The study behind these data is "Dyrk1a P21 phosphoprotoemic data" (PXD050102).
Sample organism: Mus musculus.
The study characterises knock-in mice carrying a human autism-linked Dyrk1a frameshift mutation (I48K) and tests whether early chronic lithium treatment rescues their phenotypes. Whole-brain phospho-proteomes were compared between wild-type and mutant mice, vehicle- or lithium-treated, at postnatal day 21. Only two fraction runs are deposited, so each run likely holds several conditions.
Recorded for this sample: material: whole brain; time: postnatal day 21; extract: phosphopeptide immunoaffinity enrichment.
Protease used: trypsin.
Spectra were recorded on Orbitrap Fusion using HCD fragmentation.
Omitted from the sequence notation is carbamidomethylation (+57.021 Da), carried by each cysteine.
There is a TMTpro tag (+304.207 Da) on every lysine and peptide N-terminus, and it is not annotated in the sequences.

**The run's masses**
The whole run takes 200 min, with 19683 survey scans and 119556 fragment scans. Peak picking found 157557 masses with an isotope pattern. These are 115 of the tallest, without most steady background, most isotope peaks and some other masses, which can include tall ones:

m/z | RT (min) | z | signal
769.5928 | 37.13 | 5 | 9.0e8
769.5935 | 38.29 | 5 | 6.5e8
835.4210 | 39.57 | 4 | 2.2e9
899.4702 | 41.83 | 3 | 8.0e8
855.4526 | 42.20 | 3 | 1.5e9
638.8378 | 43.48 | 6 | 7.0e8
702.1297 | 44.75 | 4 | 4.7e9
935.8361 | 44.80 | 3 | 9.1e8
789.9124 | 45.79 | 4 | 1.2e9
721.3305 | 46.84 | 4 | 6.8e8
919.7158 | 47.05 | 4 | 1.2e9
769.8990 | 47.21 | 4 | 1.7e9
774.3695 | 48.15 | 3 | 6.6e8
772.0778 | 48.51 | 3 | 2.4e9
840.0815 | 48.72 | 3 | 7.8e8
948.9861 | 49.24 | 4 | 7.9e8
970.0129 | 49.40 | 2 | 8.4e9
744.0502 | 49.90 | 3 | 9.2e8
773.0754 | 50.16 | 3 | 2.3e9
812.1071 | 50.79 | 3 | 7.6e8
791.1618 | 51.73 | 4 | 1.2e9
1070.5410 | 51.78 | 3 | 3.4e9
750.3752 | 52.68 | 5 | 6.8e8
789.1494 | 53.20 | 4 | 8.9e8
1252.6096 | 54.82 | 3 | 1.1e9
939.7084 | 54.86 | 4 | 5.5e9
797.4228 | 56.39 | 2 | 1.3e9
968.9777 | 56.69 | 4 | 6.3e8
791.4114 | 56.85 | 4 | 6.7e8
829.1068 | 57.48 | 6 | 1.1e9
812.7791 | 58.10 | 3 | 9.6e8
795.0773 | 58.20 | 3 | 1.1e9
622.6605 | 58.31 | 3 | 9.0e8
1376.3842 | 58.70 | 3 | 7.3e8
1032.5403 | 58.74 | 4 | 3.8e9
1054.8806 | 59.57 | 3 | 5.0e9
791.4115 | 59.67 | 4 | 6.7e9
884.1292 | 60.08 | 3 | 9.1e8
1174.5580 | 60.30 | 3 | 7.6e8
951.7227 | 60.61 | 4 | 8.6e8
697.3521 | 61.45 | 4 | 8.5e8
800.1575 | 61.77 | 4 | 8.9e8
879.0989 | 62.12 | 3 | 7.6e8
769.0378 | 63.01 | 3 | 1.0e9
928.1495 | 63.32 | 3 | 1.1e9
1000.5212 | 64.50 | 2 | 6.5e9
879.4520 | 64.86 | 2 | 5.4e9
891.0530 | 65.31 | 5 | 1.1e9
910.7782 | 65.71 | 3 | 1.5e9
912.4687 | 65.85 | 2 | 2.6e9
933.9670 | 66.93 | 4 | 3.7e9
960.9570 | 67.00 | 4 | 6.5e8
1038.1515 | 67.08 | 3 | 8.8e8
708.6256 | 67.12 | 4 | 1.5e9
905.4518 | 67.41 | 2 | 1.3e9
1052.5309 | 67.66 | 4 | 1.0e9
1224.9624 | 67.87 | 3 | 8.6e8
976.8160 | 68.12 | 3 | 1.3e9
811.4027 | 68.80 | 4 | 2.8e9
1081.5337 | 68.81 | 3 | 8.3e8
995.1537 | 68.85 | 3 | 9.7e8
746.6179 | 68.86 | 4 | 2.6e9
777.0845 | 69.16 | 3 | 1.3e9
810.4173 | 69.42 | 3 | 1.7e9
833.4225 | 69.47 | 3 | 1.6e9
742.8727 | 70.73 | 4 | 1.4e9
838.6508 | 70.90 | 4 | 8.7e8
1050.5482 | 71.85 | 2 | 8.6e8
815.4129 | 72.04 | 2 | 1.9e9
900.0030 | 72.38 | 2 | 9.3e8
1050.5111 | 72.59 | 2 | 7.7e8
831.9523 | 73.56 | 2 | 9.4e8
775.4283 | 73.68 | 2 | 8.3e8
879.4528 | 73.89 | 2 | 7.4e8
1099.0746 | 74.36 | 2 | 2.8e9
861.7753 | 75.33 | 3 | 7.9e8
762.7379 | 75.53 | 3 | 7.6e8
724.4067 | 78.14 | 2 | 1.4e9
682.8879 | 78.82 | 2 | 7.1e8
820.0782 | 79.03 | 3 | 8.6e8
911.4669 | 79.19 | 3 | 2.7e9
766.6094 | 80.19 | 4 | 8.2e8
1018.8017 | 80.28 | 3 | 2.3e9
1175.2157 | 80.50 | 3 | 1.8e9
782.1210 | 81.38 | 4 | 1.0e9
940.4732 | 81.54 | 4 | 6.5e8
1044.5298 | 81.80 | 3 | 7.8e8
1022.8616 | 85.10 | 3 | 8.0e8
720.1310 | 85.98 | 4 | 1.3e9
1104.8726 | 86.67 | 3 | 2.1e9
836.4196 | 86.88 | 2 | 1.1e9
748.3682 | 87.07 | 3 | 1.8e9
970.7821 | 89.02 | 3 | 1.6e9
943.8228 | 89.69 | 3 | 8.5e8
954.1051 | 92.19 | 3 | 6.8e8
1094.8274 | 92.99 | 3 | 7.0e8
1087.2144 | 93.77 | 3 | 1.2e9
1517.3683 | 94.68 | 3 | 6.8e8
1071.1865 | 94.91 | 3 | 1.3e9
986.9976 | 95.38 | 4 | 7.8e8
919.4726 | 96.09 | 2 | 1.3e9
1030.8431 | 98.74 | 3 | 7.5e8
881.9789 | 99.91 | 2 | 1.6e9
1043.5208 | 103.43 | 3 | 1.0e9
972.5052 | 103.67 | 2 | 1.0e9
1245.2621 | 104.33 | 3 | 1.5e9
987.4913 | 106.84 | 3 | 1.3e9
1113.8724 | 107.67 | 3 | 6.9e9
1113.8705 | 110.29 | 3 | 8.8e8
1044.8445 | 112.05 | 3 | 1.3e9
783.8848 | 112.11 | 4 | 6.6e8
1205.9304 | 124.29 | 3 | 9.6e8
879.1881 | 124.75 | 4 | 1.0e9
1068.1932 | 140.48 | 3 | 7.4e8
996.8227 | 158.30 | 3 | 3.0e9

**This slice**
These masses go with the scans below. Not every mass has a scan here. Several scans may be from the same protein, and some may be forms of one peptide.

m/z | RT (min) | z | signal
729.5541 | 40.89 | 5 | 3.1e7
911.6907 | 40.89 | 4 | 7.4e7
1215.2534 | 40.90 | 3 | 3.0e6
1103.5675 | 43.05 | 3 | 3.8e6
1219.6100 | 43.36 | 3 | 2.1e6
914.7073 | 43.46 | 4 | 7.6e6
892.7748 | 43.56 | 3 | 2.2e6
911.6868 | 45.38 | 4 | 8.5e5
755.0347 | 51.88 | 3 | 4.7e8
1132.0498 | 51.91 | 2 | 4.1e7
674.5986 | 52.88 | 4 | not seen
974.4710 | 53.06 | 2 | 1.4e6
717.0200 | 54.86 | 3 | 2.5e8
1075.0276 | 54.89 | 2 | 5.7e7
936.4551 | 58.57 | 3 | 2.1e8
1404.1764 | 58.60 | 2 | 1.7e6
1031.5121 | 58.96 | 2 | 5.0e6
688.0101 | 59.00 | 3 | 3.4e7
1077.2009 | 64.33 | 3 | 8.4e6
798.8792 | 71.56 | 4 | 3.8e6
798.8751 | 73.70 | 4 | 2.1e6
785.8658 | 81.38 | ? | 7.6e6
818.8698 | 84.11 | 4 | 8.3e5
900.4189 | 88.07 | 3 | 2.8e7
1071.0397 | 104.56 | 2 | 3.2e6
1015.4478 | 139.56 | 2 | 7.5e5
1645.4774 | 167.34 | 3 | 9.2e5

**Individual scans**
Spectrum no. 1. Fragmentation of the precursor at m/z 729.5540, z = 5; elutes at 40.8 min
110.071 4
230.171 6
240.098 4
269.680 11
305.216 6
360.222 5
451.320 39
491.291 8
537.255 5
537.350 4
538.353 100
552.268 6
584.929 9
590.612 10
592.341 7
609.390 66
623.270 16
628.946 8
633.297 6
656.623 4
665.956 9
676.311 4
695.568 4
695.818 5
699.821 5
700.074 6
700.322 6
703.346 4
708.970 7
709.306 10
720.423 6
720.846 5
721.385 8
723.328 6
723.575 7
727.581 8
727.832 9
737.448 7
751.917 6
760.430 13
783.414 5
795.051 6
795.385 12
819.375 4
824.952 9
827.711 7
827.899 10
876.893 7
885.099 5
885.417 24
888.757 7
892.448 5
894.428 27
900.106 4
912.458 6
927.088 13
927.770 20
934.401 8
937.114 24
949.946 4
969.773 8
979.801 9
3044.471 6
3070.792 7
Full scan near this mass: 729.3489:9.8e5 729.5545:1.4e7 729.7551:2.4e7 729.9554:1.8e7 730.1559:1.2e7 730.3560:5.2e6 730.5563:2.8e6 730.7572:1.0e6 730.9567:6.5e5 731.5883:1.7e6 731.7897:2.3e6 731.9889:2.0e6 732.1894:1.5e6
Fragment matches:
mz,ion
110.071,imm H
269.680,y2^2+
305.216,tag ion
360.222,y4-18^2+
451.320,y1
491.291,b1
538.353,y2
584.929,b13^3+
592.341,b2
609.390,y3
623.270,b14^3+
665.956,b15^3+
708.970,b16^3+
709.306,b16^3+ 13C
720.423,y4-17
720.846,b11-98^2+
721.385,b3
737.448,y4
751.917,y11-17^2+
760.430,y11^2+
819.375,b12^2+
824.952,y12^2+
827.711,b19^3+
827.899,b13-98^2+
876.893,b13^2+
885.417,b14-98^2+
892.448,b6
927.088,b22^3+
934.401,b14^2+
937.114,y22^3+
969.773,b23^3+
Call: WTEGGGHS[+79.9663]REGVDDQESLRPSNQQASK, probability 0.99

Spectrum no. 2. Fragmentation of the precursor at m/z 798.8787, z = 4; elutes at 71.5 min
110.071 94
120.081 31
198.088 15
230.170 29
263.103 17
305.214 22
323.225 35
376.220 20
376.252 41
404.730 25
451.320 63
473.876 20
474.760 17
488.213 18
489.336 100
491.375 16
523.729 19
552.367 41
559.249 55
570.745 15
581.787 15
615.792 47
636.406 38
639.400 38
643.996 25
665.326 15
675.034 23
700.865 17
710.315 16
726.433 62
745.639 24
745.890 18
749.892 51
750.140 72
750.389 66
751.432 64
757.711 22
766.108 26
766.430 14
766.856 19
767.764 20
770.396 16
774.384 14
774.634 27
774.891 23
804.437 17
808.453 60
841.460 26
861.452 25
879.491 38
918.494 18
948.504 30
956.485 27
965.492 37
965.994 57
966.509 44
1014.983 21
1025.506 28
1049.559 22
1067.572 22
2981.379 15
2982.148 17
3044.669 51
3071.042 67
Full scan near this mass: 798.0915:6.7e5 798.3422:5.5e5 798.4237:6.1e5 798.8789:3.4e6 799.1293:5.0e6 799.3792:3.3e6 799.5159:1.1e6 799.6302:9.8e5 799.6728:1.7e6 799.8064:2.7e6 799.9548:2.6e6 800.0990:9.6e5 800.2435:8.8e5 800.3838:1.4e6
Fragment matches:
mz,ion
110.071,imm H
120.081,imm F
263.103,internal FD
305.214,tag ion
376.252,b1
451.320,y1
489.336,b2
552.367,y2
581.787,y8-98^2+
636.406,b3
639.400,y3
726.433,y4
751.432,b4
770.396,b12^2+
774.384,p-98^4+
774.634,p-98^4+ 13C
774.891,p-98^4+ 13C2
808.453,b5
841.460,y5
861.452,b14-98^2+
879.491,b6
948.504,b7-18
956.485,y6
1025.506,y7-98
1049.559,b8-18
1067.572,b8
Call: AIFDGASTPTHHLS[+79.9663]LHS[+79.9663]DDSSTK, probability 0.95

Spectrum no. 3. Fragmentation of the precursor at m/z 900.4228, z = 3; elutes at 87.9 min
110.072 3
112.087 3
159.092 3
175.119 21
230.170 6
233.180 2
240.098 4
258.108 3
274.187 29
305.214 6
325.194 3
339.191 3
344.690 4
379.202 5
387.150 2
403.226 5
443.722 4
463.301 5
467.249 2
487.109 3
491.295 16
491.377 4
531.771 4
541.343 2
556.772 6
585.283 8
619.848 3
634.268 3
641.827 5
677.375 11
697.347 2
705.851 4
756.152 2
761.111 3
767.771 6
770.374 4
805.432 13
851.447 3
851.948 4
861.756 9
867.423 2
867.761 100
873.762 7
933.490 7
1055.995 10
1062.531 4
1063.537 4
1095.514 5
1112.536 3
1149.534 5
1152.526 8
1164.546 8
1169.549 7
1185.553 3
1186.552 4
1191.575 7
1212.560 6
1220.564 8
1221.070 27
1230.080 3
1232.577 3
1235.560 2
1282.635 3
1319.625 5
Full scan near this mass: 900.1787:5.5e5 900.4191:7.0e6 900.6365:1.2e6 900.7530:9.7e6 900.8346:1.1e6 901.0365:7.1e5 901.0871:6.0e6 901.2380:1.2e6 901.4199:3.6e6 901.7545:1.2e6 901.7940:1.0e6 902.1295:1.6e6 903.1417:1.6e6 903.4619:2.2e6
Fragment matches:
mz,ion
112.087,imm R-17
159.092,imm W
175.119,y1
240.098,internal QE-18
258.108,internal QE
274.187,y2
305.214,tag ion
344.690,y5^2+
379.202,y6-98^2+
387.150,internal QEE
403.226,y3
443.722,y7-98^2+
463.301,a1
491.295,b1
556.772,y9-98^2+
585.283,y10-98^2+
634.268,y10^2+
641.827,y11-98^2+
677.375,b2
705.851,y12-98^2+
770.374,y13-98^2+
805.432,b3
867.761,p-98^3+
933.490,b4
1055.995,y17-98^2+
1062.531,b5
1063.537,b5 13C
1112.536,y9-98
1164.546,b16-98^2+
1169.549,y10-98
1191.575,b6
1282.635,y11-98
1319.625,b7
Call: WWQQEEQLGPEES[+79.9663]REEVR, probability 0.99

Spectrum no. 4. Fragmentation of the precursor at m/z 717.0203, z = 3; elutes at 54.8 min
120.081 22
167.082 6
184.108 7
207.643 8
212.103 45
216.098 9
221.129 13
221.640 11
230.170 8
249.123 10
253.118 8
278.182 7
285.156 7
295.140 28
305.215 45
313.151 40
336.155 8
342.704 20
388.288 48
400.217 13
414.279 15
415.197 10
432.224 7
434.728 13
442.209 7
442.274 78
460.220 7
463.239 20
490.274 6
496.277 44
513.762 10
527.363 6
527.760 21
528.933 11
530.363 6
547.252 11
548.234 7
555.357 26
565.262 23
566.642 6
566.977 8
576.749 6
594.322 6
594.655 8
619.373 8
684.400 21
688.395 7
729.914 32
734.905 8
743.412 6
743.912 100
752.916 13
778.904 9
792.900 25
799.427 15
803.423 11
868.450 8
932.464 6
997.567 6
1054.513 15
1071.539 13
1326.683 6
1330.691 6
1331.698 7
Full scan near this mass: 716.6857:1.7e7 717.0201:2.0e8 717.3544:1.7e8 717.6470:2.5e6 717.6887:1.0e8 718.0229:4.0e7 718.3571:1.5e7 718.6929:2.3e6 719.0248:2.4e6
Fragment matches:
mz,ion
120.081,imm F
184.108,internal PN-28
212.103,internal PN
216.098,internal NT
221.129,internal TF-28
221.640,b1^2+
249.123,internal TF
253.118,y2
278.182,b2^2+
295.140,internal PNT-18
305.215,tag ion
313.151,internal PNT
336.155,y3-18
342.704,b3^2+
400.217,b4^2+
414.279,a1
434.728,b5-98^2+
442.274,b1
460.220,internal PNTF
463.239,b6-98^2+
527.363,a2
527.760,b7-98^2+
530.363,internal KP
547.252,y5-18
548.234,y5-17
555.357,b2
565.262,y5
576.749,b7^2+
619.373,internal GEK
684.400,b3
743.912,b8-98^2+
792.900,b8^2+
799.427,b4
868.450,b5-98
997.567,y6
1054.513,b7-98
Call: HIEDS[+79.9663]GEKPNTFS, probability 0.99

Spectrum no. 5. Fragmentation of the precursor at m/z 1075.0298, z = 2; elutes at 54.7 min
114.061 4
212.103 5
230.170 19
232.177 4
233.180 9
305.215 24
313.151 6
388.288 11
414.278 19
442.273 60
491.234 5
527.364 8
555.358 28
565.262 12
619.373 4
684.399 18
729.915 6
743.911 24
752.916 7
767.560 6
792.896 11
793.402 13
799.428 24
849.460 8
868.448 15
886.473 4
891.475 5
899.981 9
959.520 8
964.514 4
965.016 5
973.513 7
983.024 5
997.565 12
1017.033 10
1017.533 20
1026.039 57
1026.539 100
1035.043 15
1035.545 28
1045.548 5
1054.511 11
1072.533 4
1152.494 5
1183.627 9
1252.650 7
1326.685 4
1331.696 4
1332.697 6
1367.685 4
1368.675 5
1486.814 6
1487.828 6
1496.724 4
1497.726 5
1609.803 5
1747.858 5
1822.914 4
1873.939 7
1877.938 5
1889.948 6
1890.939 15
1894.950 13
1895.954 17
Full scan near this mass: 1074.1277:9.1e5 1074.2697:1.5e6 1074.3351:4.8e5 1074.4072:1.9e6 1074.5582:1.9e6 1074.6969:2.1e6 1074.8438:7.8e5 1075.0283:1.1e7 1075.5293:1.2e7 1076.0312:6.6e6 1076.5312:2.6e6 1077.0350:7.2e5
Same neutral mass as scan 4, in a different charge state and at about the same time. Shared peaks include that scan's b1, b2, b3, b4, b8^2+, y5 and y6.
Fragment matches:
mz,ion
212.103,internal PN
305.215,tag ion
313.151,internal PNT
414.278,a1
442.273,b1
527.364,a2
555.358,b2
565.262,y5
619.373,internal GEK
684.399,b3
743.911,b8-98^2+
792.896,b8^2+
793.402,b8^2+ 13C
799.428,b4
849.460,b10-98^2+
868.448,b5-98
899.981,b11-98^2+
973.513,b12-98^2+
997.565,y6
1026.039,p-98^2+
1026.539,p-98^2+ 13C
1054.511,b7-98
1152.494,b7
1183.627,y8
1252.650,y9-98
1367.685,y10-98
1486.814,b8-98
1487.828,b8-98 13C
1496.724,y11-98
1497.726,y11-98 13C
1609.803,y12-98
Call: HIEDS[+79.9663]GEKPNTFS, probability 0.99

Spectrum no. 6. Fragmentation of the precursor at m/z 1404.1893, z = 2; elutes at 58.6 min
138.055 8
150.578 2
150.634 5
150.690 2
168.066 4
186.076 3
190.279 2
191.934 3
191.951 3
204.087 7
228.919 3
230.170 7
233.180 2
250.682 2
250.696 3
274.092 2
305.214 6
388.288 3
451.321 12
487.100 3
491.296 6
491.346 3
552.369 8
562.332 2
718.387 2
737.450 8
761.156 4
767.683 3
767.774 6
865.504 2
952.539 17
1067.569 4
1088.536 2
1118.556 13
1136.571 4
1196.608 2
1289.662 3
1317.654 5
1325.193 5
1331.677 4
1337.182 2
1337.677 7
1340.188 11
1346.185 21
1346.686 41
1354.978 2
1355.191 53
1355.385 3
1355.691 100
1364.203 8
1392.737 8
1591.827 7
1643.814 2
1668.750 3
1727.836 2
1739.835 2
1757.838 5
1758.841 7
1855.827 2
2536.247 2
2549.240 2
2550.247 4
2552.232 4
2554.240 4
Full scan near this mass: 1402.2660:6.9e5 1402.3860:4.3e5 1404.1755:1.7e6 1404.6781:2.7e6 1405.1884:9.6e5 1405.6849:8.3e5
Fragment matches:
mz,ion
305.214,tag ion
451.321,y1
491.296,b1
552.369,y2
562.332,b2
718.387,b4-98
737.450,y4
865.504,y5
952.539,y6
1067.569,y7
1118.556,b7-98
1196.608,y8
1317.654,b10-98
1355.191,p-98^2+
1355.691,p-98^2+ 13C
1392.737,y10
1591.827,y13
1757.838,b14-98
1758.841,b14-98 13C
1855.827,b14
Call: WASS[+79.9663]REDAGAPVEDSQGQTK, probability 0.50; or WAS[+79.9663]SREDAGAPVEDSQGQTK, probability 0.50

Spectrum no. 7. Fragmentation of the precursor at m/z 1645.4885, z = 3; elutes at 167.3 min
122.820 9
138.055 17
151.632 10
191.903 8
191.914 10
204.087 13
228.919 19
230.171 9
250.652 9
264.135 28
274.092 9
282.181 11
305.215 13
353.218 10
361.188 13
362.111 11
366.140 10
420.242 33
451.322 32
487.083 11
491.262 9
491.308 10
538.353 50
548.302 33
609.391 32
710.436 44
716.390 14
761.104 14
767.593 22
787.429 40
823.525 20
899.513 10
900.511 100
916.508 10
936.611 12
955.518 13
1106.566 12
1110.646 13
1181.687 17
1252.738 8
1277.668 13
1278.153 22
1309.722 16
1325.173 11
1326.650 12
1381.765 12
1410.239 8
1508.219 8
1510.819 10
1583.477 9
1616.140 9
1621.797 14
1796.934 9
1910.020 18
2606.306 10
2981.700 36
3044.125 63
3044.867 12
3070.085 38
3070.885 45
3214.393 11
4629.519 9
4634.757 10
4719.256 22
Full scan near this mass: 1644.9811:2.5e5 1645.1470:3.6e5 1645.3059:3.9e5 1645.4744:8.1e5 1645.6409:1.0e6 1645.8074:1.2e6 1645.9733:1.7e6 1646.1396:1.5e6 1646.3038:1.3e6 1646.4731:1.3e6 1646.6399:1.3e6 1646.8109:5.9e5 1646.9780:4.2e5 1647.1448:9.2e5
Fragment matches: -
Call: not identified

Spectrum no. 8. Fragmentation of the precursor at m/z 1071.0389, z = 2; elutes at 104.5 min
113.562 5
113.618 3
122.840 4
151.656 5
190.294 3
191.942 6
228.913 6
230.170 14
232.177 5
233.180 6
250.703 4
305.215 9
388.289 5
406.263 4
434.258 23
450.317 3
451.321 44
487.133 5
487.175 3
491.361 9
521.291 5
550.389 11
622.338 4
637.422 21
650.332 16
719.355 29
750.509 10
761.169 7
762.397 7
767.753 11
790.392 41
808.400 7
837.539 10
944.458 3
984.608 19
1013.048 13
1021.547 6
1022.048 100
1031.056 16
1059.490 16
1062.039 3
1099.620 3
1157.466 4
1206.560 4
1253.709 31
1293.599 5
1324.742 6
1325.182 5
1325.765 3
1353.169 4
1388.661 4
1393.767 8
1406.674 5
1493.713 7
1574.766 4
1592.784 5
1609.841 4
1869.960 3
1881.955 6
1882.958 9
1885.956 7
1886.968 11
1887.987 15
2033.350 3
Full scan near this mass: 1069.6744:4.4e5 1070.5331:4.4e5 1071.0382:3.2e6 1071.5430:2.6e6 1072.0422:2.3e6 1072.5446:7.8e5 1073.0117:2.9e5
Fragment matches:
mz,ion
305.215,tag ion
406.263,a1
434.258,b1
451.321,y1
521.291,b2
550.389,y2
622.338,a3
637.422,y3
650.332,b3
719.355,b4-98
750.509,y4
790.392,b5-98
837.539,y5
944.458,b7-98
984.608,y6
1022.048,p-98^2+
1059.490,b8-98
1062.039,p-18^2+
1157.466,b8
1206.560,b9-98
1253.709,y9
1293.599,b10-98
1324.742,y10
1393.767,y11-98
1406.674,b11-98
1493.713,b12-98
1592.784,b13-98
1609.841,y13-98
Call: ESES[+79.9663]APGDFSLSVK, probability 0.99

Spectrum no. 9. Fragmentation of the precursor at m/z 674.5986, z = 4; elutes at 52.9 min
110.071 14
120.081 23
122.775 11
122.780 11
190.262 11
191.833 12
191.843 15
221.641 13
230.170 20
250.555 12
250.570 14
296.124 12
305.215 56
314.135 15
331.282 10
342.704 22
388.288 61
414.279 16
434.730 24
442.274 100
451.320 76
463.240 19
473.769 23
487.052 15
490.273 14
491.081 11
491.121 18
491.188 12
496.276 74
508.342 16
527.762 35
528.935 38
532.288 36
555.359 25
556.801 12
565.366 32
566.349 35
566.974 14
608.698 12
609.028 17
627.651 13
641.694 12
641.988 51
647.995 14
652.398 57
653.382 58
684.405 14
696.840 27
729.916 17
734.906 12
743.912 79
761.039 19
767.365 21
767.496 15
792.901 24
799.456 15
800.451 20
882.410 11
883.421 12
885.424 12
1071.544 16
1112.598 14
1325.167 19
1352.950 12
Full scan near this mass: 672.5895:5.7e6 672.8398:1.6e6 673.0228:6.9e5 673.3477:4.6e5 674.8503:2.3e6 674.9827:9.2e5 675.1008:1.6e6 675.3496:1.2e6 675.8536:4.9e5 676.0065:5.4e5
Relative to scan 5, the neutral mass is about 546.32 Da heavier. The peaks in common include scan 5's b1, b2, b3 and b8^2+.
Fragment matches:
mz,ion
110.071,imm H
120.081,imm F
221.641,b1^2+
305.215,tag ion
342.704,b3^2+
414.279,a1
434.730,b5-98^2+
442.274,b1
451.320,y1
463.240,b6-98^2+
527.762,b7-98^2+
528.935,b8^3+
555.359,b2
565.366,y2
652.398,y3
684.405,b3
743.912,b8-98^2+
792.901,b8^2+
799.456,y4
Call: HIEDS[+79.9663]GEKPNTFSNK, probability 0.90

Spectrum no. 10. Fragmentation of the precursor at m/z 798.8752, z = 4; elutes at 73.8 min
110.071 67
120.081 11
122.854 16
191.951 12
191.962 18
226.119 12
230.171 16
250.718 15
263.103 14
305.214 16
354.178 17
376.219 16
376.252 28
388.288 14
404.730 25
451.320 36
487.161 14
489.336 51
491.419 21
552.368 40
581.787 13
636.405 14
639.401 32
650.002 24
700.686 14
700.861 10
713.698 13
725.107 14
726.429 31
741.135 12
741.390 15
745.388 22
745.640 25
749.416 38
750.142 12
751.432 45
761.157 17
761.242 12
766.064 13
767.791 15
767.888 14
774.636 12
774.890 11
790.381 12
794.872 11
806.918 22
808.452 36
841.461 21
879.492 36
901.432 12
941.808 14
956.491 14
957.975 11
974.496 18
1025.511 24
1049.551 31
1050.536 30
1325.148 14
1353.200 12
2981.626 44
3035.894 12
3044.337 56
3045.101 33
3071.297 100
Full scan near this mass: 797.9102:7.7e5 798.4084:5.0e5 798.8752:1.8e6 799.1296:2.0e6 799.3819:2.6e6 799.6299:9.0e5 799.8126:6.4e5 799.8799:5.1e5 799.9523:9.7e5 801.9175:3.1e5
Fragment matches:
mz,ion
110.071,imm H
120.081,imm F
263.103,internal FD
305.214,tag ion
376.252,b1
451.320,y1
489.336,b2
552.368,y2
581.787,y8-98^2+
636.405,b3
639.401,y3
726.429,y4
751.432,b4
806.918,y12-98^2+
808.452,b5
841.461,y5
879.492,b6
901.432,b14-18^2+
956.491,y6
957.975,b15-18^2+
974.496,y15-98^2+
1025.511,y7-98
1049.551,b8-98
Call: AIFDGAST[+79.9663]PTHHLSLHS[+79.9663]DDSSTK, probability 0.40; or AIFDGAST[+79.9663]PTHHLS[+79.9663]LHSDDSSTK, probability 0.35; or AIFDGAS[+79.9663]TPTHHLSLHS[+79.9663]DDSSTK, probability 0.10; or AIFDGAS[+79.9663]TPTHHLS[+79.9663]LHSDDSSTK, probability 0.05

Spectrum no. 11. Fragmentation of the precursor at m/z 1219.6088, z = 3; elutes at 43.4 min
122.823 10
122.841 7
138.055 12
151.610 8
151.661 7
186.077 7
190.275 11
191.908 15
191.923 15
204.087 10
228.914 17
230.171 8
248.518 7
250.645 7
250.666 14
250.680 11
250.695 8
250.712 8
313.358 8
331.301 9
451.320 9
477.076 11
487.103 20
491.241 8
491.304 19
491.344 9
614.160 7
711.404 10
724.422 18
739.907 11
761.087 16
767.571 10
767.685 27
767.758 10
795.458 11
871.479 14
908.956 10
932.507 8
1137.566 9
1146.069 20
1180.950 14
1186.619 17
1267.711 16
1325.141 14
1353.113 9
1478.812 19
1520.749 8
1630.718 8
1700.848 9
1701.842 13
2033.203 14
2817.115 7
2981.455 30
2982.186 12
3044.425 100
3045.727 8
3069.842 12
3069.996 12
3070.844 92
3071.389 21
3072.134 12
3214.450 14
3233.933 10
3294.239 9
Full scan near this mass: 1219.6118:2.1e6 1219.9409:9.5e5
Fragment matches:
mz,ion
451.320,y1
711.404,b8^2+
724.422,y4
739.907,b9^2+
795.458,y5
871.479,b12-98^2+
908.956,y15^2+
932.507,y6
1146.069,y21-98^2+
1186.619,p-98^3+
1267.711,b6
1478.812,b9
1520.749,y11
1701.842,y14-18
Call: GKQESEPGGPPS[+79.9663]PGAATQEETHASGEK selected as M+1, probability 0.90

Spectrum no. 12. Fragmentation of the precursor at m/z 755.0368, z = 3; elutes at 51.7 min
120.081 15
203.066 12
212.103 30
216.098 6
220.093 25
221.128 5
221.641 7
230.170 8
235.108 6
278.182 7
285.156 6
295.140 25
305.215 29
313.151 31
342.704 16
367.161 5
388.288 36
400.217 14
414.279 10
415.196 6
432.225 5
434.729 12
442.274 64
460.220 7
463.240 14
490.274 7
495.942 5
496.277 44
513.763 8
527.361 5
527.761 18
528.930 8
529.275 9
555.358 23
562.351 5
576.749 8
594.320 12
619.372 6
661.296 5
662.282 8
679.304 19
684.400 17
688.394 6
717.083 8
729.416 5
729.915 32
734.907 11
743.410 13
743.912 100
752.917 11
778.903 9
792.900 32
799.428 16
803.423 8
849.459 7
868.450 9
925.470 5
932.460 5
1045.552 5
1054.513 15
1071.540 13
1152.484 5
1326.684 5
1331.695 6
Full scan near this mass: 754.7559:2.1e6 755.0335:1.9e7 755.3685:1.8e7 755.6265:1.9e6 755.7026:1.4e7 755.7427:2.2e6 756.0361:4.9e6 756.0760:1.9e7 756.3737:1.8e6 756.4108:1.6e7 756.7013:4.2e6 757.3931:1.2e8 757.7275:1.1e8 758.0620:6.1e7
Relative to scan 5, this peptide measures about 114.04 Da heavier. Recurring here: that scan's b1, b2, b3, b4, b7 and b8^2+. Shifted by that mass: scan 5's y5 to 679.304 (y6 here).
Fragment matches:
mz,ion
120.081,imm F
203.066,y2-17
212.103,internal PN
216.098,internal NT
220.093,y2
221.641,b1^2+
235.108,internal FS
278.182,b2^2+
295.140,internal PNT-18
305.215,tag ion
313.151,internal PNT
342.704,b3^2+
367.161,y3
400.217,b4^2+
414.279,a1
434.729,b5-98^2+
442.274,b1
460.220,internal PNTF
463.240,b6-98^2+
527.361,a2
527.761,b7-98^2+
555.358,b2
562.351,internal EK
576.749,b7^2+
619.372,internal GEK
661.296,y6-18
662.282,y6-17
679.304,y6
684.400,b3
743.912,b8-98^2+
792.900,b8^2+
799.428,b4
849.459,b10-98^2+
868.450,b5-98
925.470,b6-98
1054.513,b7-98
1152.484,b7
Call: HIEDS[+79.9663]GEKPNTFSN, probability 0.99

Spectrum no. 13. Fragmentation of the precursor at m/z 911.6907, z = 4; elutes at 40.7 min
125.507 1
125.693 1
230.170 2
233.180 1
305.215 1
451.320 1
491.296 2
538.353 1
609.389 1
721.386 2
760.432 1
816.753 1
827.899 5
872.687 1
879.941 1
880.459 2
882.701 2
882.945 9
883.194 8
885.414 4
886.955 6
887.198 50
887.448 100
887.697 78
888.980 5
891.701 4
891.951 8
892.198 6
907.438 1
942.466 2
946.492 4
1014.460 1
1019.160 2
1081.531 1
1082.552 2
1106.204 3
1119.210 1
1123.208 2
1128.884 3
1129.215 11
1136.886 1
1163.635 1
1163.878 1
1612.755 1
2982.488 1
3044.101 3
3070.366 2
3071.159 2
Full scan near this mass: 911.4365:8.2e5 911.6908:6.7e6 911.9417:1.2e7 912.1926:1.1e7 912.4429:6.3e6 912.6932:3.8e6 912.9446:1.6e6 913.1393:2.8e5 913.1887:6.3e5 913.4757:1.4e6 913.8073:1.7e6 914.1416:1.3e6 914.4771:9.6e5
Same neutral mass as scan 1, at another charge and at about the same time. Recurring here: scan 1's b1, b3, y1, y2, y3 and y11^2+.
Fragment matches:
mz,ion
305.215,tag ion
451.320,y1
491.296,b1
538.353,y2
609.389,y3
721.386,b3
760.432,y11^2+
816.753,y19^3+
827.899,b13-98^2+
880.459,y13-17^2+
885.414,b14-98^2+
887.198,p-98^4+
887.448,p-98^4+ 13C
887.697,p-98^4+ 13C2
888.980,y13^2+
907.438,p-17^4+
946.492,y14^2+
1163.635,y8
Call: WTEGGGHS[+79.9663]REGVDDQESLRPSNQQASK, probability 0.85; or WT[+79.9663]EGGGHSREGVDDQESLRPSNQQASK, probability 0.05

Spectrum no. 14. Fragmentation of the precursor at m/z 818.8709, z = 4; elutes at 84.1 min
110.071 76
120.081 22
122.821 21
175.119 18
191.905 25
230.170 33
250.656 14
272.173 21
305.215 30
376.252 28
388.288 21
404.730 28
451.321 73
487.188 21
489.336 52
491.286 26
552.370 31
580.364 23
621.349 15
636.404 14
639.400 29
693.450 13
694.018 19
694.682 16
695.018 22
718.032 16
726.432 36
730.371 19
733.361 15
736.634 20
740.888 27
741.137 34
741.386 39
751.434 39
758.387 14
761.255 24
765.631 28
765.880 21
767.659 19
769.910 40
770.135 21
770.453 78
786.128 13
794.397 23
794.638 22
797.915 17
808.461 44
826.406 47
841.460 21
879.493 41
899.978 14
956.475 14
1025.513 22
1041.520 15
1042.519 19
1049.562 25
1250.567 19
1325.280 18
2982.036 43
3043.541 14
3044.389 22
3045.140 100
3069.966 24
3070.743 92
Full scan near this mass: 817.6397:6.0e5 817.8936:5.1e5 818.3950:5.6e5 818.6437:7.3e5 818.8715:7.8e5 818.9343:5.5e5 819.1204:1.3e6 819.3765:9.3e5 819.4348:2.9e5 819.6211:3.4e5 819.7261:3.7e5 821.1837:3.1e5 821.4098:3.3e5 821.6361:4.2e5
Relative to scan 2, this peptide measures about 79.97 Da heavier. Recurring here: scan 2's b4, b5, b6, y1, y2, y3, y4 and y5.
Fragment matches:
mz,ion
110.071,imm H
120.081,imm F
305.215,tag ion
376.252,b1
451.321,y1
489.336,b2
552.370,y2
636.404,b3
639.400,y3
726.432,y4
751.434,b4
808.461,b5
841.460,y5
879.493,b6
1025.513,y7-98
1049.562,b8-98
Call: AIFDGAST[+79.9663]PTHHLS[+79.9663]LHS[+79.9663]DDSSTK, probability 0.55; or AIFDGAST[+79.9663]PT[+79.9663]HHLSLHS[+79.9663]DDSSTK, probability 0.15; or AIFDGAS[+79.9663]TPTHHLS[+79.9663]LHS[+79.9663]DDSSTK, probability 0.15; or AIFDGASTPT[+79.9663]HHLS[+79.9663]LHS[+79.9663]DDSSTK, probability 0.05

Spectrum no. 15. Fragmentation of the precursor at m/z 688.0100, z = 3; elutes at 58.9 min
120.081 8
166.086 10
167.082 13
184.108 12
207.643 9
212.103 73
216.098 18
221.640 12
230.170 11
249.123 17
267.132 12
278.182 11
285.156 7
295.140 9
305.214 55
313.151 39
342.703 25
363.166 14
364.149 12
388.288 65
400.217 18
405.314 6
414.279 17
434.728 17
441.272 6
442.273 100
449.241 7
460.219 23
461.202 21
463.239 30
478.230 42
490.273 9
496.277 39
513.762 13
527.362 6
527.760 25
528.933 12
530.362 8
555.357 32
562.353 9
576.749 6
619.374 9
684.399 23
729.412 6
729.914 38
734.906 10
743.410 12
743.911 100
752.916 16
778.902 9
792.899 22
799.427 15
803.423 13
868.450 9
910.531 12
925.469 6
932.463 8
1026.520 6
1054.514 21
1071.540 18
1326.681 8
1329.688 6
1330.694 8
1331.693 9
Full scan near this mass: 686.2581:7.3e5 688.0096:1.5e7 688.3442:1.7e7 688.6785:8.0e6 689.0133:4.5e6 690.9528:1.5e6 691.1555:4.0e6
Relative to scan 4, the neutral mass is about 87.03 Da lighter. The peaks in common include scan 4's b2, b2^2+, b3, b3^2+, b4, b4^2+, b7^2+ and b8^2+. Moved by the same mass: that scan's y2 to 166.086 (y1 here), y5 to 478.230 (y4 here), y6 to 910.531 (y5 here).
Fragment matches:
mz,ion
120.081,imm F
166.086,y1
184.108,internal PN-28
212.103,internal PN
216.098,internal NT
221.640,b1^2+
249.123,y2-18
267.132,y2
278.182,b2^2+
295.140,internal PNT-18
305.214,tag ion
313.151,internal PNT
342.703,b3^2+
363.166,y3-18
364.149,y3-17
400.217,b4^2+
414.279,a1
434.728,b5-98^2+
442.273,b1
460.219,y4-18
461.202,y4-17
463.239,b6-98^2+
478.230,y4
527.362,a2
527.760,b7-98^2+
530.362,internal KP
555.357,b2
562.353,internal EK
576.749,b7^2+
619.374,internal GEK
684.399,b3
743.911,b8-98^2+
792.899,b8^2+
799.427,b4
868.450,b5-98
910.531,y5
925.469,b6-98
1054.514,b7-98
Call: HIEDS[+79.9663]GEKPNTF, probability 0.99

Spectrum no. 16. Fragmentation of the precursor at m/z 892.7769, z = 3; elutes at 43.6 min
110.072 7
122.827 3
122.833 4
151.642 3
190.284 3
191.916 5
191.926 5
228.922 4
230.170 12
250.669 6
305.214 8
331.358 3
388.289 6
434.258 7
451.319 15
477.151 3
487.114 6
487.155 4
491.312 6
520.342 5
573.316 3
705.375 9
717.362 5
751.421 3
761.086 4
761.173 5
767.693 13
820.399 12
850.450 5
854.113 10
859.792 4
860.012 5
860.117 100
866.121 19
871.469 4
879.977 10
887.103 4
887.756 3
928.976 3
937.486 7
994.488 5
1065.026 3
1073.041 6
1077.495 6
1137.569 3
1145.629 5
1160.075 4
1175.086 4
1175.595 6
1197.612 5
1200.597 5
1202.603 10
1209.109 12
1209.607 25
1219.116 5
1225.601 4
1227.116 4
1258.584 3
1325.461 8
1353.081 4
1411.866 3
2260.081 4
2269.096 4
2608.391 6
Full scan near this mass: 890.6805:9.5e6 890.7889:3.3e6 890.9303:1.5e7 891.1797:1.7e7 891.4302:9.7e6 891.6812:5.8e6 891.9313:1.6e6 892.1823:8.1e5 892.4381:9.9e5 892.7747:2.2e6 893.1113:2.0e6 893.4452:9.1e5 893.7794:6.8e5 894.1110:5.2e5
Fragment matches:
mz,ion
305.214,tag ion
434.258,b1
451.319,y1
520.342,y2-98
573.316,y8-98^2+
705.375,b4
717.362,b10^2+
751.421,y11-98^2+
820.399,b5
860.117,p-98^3+
879.977,y13-98^2+
887.103,p-17^3+
928.976,y13^2+
937.486,y14-98^2+
994.488,b15^2+
1073.041,y17-98^2+
1077.495,b7
1145.629,y8-98
1225.601,y8-18
Call: EGVDDQESLRPSNQQAS[+79.9663]K, probability 0.90

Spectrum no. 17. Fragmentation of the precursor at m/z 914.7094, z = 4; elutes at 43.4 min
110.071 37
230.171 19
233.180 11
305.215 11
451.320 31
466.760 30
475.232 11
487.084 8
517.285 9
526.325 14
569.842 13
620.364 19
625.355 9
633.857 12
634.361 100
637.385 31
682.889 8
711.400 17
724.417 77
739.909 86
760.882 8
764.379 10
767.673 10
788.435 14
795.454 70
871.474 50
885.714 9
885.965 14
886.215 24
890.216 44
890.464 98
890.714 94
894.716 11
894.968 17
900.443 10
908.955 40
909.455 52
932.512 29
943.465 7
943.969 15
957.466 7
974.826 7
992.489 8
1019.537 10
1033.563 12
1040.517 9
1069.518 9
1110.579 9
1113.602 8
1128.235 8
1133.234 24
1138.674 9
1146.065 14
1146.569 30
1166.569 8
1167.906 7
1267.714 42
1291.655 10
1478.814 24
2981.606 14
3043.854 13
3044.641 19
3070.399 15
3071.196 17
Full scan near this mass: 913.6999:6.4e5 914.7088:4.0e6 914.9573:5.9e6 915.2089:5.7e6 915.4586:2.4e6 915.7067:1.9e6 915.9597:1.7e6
Fragment matches:
mz,ion
110.071,imm H
305.215,tag ion
451.320,y1
466.760,y6^2+
517.285,y7^2+
526.325,b4^2+
569.842,b5^2+
620.364,y3-17
625.355,b6-18^2+
634.361,b6^2+
637.385,y3
682.889,b7^2+
711.400,b8^2+
724.417,y4
739.909,b9^2+
760.882,y11^2+
788.435,b10^2+
795.454,y5
871.474,b12-98^2+
890.216,p-98^4+
890.464,p-98^4+ 13C
890.714,p-98^4+ 13C2
900.443,y15-17^2+
908.955,y15^2+
909.455,y15^2+ 13C
932.512,y6
943.465,y16-98^2+
943.969,y16-98^2+ 13C
1033.563,y7
1040.517,y18-98^2+
1138.674,b5
1146.065,y21-98^2+
1146.569,y21-98^2+ 13C
1267.714,b6
1291.655,y9
1478.814,b9
Call: GKQESEPGGPPS[+79.9663]PGAATQEETHASGEK, probability 0.99

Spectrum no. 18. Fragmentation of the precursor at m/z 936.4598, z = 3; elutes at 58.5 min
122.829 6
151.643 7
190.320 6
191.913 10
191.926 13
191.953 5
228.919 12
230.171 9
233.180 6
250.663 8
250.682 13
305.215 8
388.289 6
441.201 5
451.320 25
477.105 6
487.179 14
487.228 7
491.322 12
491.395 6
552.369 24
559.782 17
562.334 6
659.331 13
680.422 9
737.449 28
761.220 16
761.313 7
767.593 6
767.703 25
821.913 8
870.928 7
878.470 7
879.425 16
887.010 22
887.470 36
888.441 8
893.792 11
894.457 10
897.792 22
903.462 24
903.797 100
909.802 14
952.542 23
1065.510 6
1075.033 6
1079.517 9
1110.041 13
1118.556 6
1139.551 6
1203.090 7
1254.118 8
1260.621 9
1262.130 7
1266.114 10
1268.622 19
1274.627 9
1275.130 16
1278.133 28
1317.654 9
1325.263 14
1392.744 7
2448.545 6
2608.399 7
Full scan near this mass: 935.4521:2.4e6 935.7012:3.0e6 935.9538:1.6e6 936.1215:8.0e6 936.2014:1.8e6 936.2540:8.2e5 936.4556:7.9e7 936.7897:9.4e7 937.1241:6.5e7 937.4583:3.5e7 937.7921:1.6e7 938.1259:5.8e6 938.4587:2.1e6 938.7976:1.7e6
Fragment matches:
mz,ion
305.215,tag ion
441.201,internal PVED
451.320,y1
552.369,y2
559.782,b7-98^2+
562.334,b2
659.331,b10-98^2+
680.422,y3
737.449,y4
821.913,b13-98^2+
879.425,b14-98^2+
903.797,p-98^3+
952.542,y6
1079.517,b18-98^2+
1110.041,y19-98^2+
1118.556,b7-98
1317.654,b10-98
1392.744,y10
Call: WAS[+79.9663]SREDAGAPVEDSQGQTK, probability 0.50; or WASS[+79.9663]REDAGAPVEDSQGQTK, probability 0.50

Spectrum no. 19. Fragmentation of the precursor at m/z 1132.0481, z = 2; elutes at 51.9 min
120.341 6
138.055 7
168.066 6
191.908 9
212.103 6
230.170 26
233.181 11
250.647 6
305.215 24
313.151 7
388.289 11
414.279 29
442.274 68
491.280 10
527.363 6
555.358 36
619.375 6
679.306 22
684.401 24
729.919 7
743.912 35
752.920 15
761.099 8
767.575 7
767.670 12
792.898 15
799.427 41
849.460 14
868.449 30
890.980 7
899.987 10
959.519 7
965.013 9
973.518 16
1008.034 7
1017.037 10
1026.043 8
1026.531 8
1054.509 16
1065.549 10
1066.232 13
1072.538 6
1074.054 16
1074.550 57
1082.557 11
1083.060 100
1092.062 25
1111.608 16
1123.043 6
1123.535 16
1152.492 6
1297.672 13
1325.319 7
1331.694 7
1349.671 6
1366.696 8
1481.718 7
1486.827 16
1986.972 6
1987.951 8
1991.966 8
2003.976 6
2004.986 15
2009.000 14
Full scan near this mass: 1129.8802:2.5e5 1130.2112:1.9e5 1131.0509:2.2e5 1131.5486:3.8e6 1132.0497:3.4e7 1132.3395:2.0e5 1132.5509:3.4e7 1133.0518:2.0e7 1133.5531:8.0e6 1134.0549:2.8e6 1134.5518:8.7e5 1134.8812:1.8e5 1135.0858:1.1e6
Same neutral mass as scan 12, at another charge and at about the same time. The peaks in common include that scan's b1, b2, b3, b4, b7, b8^2+ and y6.
Fragment matches:
mz,ion
212.103,internal PN
305.215,tag ion
313.151,internal PNT
414.279,a1
442.274,b1
527.363,a2
555.358,b2
619.375,internal GEK
679.306,y6
684.401,b3
743.912,b8-98^2+
792.898,b8^2+
799.427,b4
849.460,b10-98^2+
868.449,b5-98
899.987,b11-98^2+
973.518,b12-98^2+
1017.037,b13-98^2+
1054.509,b7-98
1083.060,p-98^2+
1111.608,y7
1123.043,p-18^2+
1123.535,p-17^2+
1152.492,b7
1297.672,y9
1366.696,y10-98
1481.718,y11-98
1486.827,b8-98
Call: HIEDS[+79.9663]GEKPNTFSN, probability 0.99

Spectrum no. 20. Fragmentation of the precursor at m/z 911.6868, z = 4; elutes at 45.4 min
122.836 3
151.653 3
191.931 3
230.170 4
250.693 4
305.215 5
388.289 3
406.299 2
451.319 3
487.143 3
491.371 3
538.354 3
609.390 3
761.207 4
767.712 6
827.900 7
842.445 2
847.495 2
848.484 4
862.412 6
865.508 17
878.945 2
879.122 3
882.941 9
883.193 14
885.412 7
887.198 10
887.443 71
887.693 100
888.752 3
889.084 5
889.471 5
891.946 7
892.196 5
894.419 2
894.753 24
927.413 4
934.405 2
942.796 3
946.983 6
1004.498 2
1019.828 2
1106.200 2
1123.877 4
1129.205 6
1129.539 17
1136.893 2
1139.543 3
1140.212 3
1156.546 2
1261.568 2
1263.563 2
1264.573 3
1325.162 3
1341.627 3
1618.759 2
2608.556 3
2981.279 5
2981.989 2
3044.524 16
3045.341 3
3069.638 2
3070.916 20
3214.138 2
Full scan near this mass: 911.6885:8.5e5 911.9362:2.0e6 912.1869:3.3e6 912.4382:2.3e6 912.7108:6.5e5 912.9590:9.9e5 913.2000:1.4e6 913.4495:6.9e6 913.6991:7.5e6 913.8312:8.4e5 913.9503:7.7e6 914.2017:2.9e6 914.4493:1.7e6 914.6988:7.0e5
Fragment matches:
mz,ion
305.215,tag ion
451.319,y1
538.354,y2
609.390,y3
827.900,b13-98^2+
847.495,y5-18
848.484,y5-17
865.508,y5
885.412,b14-98^2+
887.198,p-98^4+
934.405,b14^2+
Call: WTEGGGHS[+79.9663]REGVDDQESLRPSNQQASK, probability 0.45; or WT[+79.9663]EGGGHSREGVDDQESLRPSNQQASK, probability 0.45

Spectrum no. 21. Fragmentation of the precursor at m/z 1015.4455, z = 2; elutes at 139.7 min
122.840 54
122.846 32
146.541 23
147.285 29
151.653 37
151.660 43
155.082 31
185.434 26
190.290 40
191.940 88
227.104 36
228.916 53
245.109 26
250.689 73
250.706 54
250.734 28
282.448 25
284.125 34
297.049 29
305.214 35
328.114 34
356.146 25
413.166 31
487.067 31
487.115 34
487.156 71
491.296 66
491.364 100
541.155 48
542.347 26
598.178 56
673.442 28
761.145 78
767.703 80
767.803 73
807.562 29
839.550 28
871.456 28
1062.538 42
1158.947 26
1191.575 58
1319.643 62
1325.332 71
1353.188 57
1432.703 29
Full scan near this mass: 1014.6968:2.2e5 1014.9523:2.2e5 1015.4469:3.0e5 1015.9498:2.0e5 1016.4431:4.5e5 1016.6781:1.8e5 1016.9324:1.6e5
Against scan 3, this peptide measures about 669.37 Da lighter. The peaks in common include that scan's b1, b5, b6 and b7.
Fragment matches:
mz,ion
297.049,y2-18
305.214,tag ion
491.296,b1
541.155,y4
598.178,y5
1062.538,b5
1191.575,b6
1319.643,b7
Call: WWQQEEQLGPEES[+79.9663], probability 0.99

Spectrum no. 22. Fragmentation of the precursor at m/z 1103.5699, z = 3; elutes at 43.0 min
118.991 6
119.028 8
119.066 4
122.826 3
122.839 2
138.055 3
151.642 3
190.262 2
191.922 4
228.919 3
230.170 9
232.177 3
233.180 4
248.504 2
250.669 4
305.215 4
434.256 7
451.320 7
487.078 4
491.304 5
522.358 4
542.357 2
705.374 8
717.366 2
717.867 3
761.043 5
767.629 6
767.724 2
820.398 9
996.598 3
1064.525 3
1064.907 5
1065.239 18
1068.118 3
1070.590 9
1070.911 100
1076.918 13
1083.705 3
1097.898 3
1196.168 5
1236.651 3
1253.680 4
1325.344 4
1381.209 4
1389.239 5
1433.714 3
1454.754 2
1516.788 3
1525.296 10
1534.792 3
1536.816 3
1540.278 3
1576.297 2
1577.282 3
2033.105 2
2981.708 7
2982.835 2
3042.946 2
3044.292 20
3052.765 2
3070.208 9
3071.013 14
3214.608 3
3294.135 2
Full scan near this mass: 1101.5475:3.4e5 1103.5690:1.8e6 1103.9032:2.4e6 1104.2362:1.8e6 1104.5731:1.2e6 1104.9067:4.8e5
Relative to scan 16, this peptide measures about 632.38 Da heavier. Shared peaks include that scan's b1, b4, b5, b10^2+ and y1.
Fragment matches:
mz,ion
305.215,tag ion
434.256,b1
451.320,y1
522.358,y2
542.357,y4^2+
705.374,b4
717.366,b10^2+
717.867,b10^2+ 13C
820.398,b5
1064.525,b17-98^2+
1070.911,p-98^3+
1083.705,y4
1097.898,p-17^3+
1196.168,y16-98^2+
1236.651,y16-17^2+
1253.680,y17-98^2+
1389.239,y20-98^2+
1433.714,b10
Call: EGVDDQESLRPSNQQAS[+79.9663]KEAK, probability 0.50; or EGVDDQESLRPS[+79.9663]NQQASKEAK, probability 0.35

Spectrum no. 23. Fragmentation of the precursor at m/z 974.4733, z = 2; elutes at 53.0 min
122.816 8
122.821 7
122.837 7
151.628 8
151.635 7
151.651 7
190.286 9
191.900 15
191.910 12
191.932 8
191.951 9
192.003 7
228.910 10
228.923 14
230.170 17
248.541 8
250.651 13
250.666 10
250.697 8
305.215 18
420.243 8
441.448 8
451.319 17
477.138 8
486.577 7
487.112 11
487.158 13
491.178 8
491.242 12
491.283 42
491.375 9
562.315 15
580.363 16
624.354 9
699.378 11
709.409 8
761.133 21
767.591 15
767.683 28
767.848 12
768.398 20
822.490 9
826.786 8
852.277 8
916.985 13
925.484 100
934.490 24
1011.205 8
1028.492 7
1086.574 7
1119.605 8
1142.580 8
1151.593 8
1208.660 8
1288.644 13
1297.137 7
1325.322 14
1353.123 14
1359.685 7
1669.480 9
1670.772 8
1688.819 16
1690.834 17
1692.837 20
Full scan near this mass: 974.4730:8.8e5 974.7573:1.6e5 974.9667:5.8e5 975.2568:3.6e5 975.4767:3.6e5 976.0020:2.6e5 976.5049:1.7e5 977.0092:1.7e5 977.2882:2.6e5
Fragment matches:
mz,ion
305.215,tag ion
451.319,y1
491.283,b2
562.315,b3
580.363,y2
699.378,b4
709.409,y3
768.398,b5-98
822.490,y4
925.484,p-98^2+
934.490,y5-17
1028.492,b7-98
1151.593,y7-98
1288.644,y8-98
1359.685,y9-98
Call: ADAHS[+79.9663]MELEEK, probability 0.99

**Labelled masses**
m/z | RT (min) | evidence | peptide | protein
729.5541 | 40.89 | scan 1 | WTEGGGHS[+79.9663]REGVDDQESLRPSNQQASK | Chgb
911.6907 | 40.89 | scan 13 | WTEGGGHS[+79.9663]REGVDDQESLRPSNQQASK (site uncertain) | Chgb
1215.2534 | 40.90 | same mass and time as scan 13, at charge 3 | WTEGGGHS[+79.9663]REGVDDQESLRPSNQQASK (site uncertain) | Chgb
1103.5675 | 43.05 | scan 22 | EGVDDQESLRPSNQQAS[+79.9663]KEAK (site uncertain) | Chgb
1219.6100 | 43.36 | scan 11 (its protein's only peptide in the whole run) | GKQESEPGGPPS[+79.9663]PGAATQEETHASGEK selected as M+1 | Dclk3 (rests on one peptide)
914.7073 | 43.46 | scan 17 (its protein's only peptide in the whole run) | GKQESEPGGPPS[+79.9663]PGAATQEETHASGEK | Dclk3 (rests on one peptide)
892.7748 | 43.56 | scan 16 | EGVDDQESLRPSNQQAS[+79.9663]K | Chgb
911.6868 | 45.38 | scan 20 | WTEGGGHS[+79.9663]REGVDDQESLRPSNQQASK (site uncertain) | Chgb
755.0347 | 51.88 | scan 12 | HIEDS[+79.9663]GEKPNTFSN | Chgb
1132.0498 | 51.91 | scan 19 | HIEDS[+79.9663]GEKPNTFSN | Chgb
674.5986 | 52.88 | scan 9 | HIEDS[+79.9663]GEKPNTFSNK | Chgb
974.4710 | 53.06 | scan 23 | ADAHS[+79.9663]MELEEK | Chgb
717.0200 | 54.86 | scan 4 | HIEDS[+79.9663]GEKPNTFS | Chgb
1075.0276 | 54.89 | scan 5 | HIEDS[+79.9663]GEKPNTFS | Chgb
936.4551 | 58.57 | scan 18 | WAS[+79.9663]SREDAGAPVEDSQGQTK (site uncertain) | Chgb
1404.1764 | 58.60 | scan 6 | WASS[+79.9663]REDAGAPVEDSQGQTK (site uncertain) | Chgb
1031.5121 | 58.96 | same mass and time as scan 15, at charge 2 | HIEDS[+79.9663]GEKPNTF | Chgb
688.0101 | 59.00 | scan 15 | HIEDS[+79.9663]GEKPNTF | Chgb
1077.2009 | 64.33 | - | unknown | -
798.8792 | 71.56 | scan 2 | AIFDGASTPTHHLS[+79.9663]LHS[+79.9663]DDSSTK | Ccm2
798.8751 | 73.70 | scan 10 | AIFDGAST[+79.9663]PTHHLSLHS[+79.9663]DDSSTK (site uncertain) | Ccm2
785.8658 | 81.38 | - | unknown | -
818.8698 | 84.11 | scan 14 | AIFDGAST[+79.9663]PTHHLS[+79.9663]LHS[+79.9663]DDSSTK (site uncertain) | Ccm2
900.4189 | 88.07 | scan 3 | WWQQEEQLGPEES[+79.9663]REEVR | Chgb
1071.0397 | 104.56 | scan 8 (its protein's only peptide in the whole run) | ESES[+79.9663]APGDFSLSVK | Grb2 (rests on one peptide)
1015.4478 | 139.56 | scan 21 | WWQQEEQLGPEES[+79.9663] | Chgb
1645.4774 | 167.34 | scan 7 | unknown | -

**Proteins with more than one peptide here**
- Scans 1, 3, 4, 5, 6, 9, 12, 13, 15, 16, 18, 19, 20, 21, 22 and 23: 11 peptides of Secretogranin-1 (Chgb, P16014). These scans cover residues 97-116, 122-151, 186-200, 216-226 and 481-498 of its 677 residues.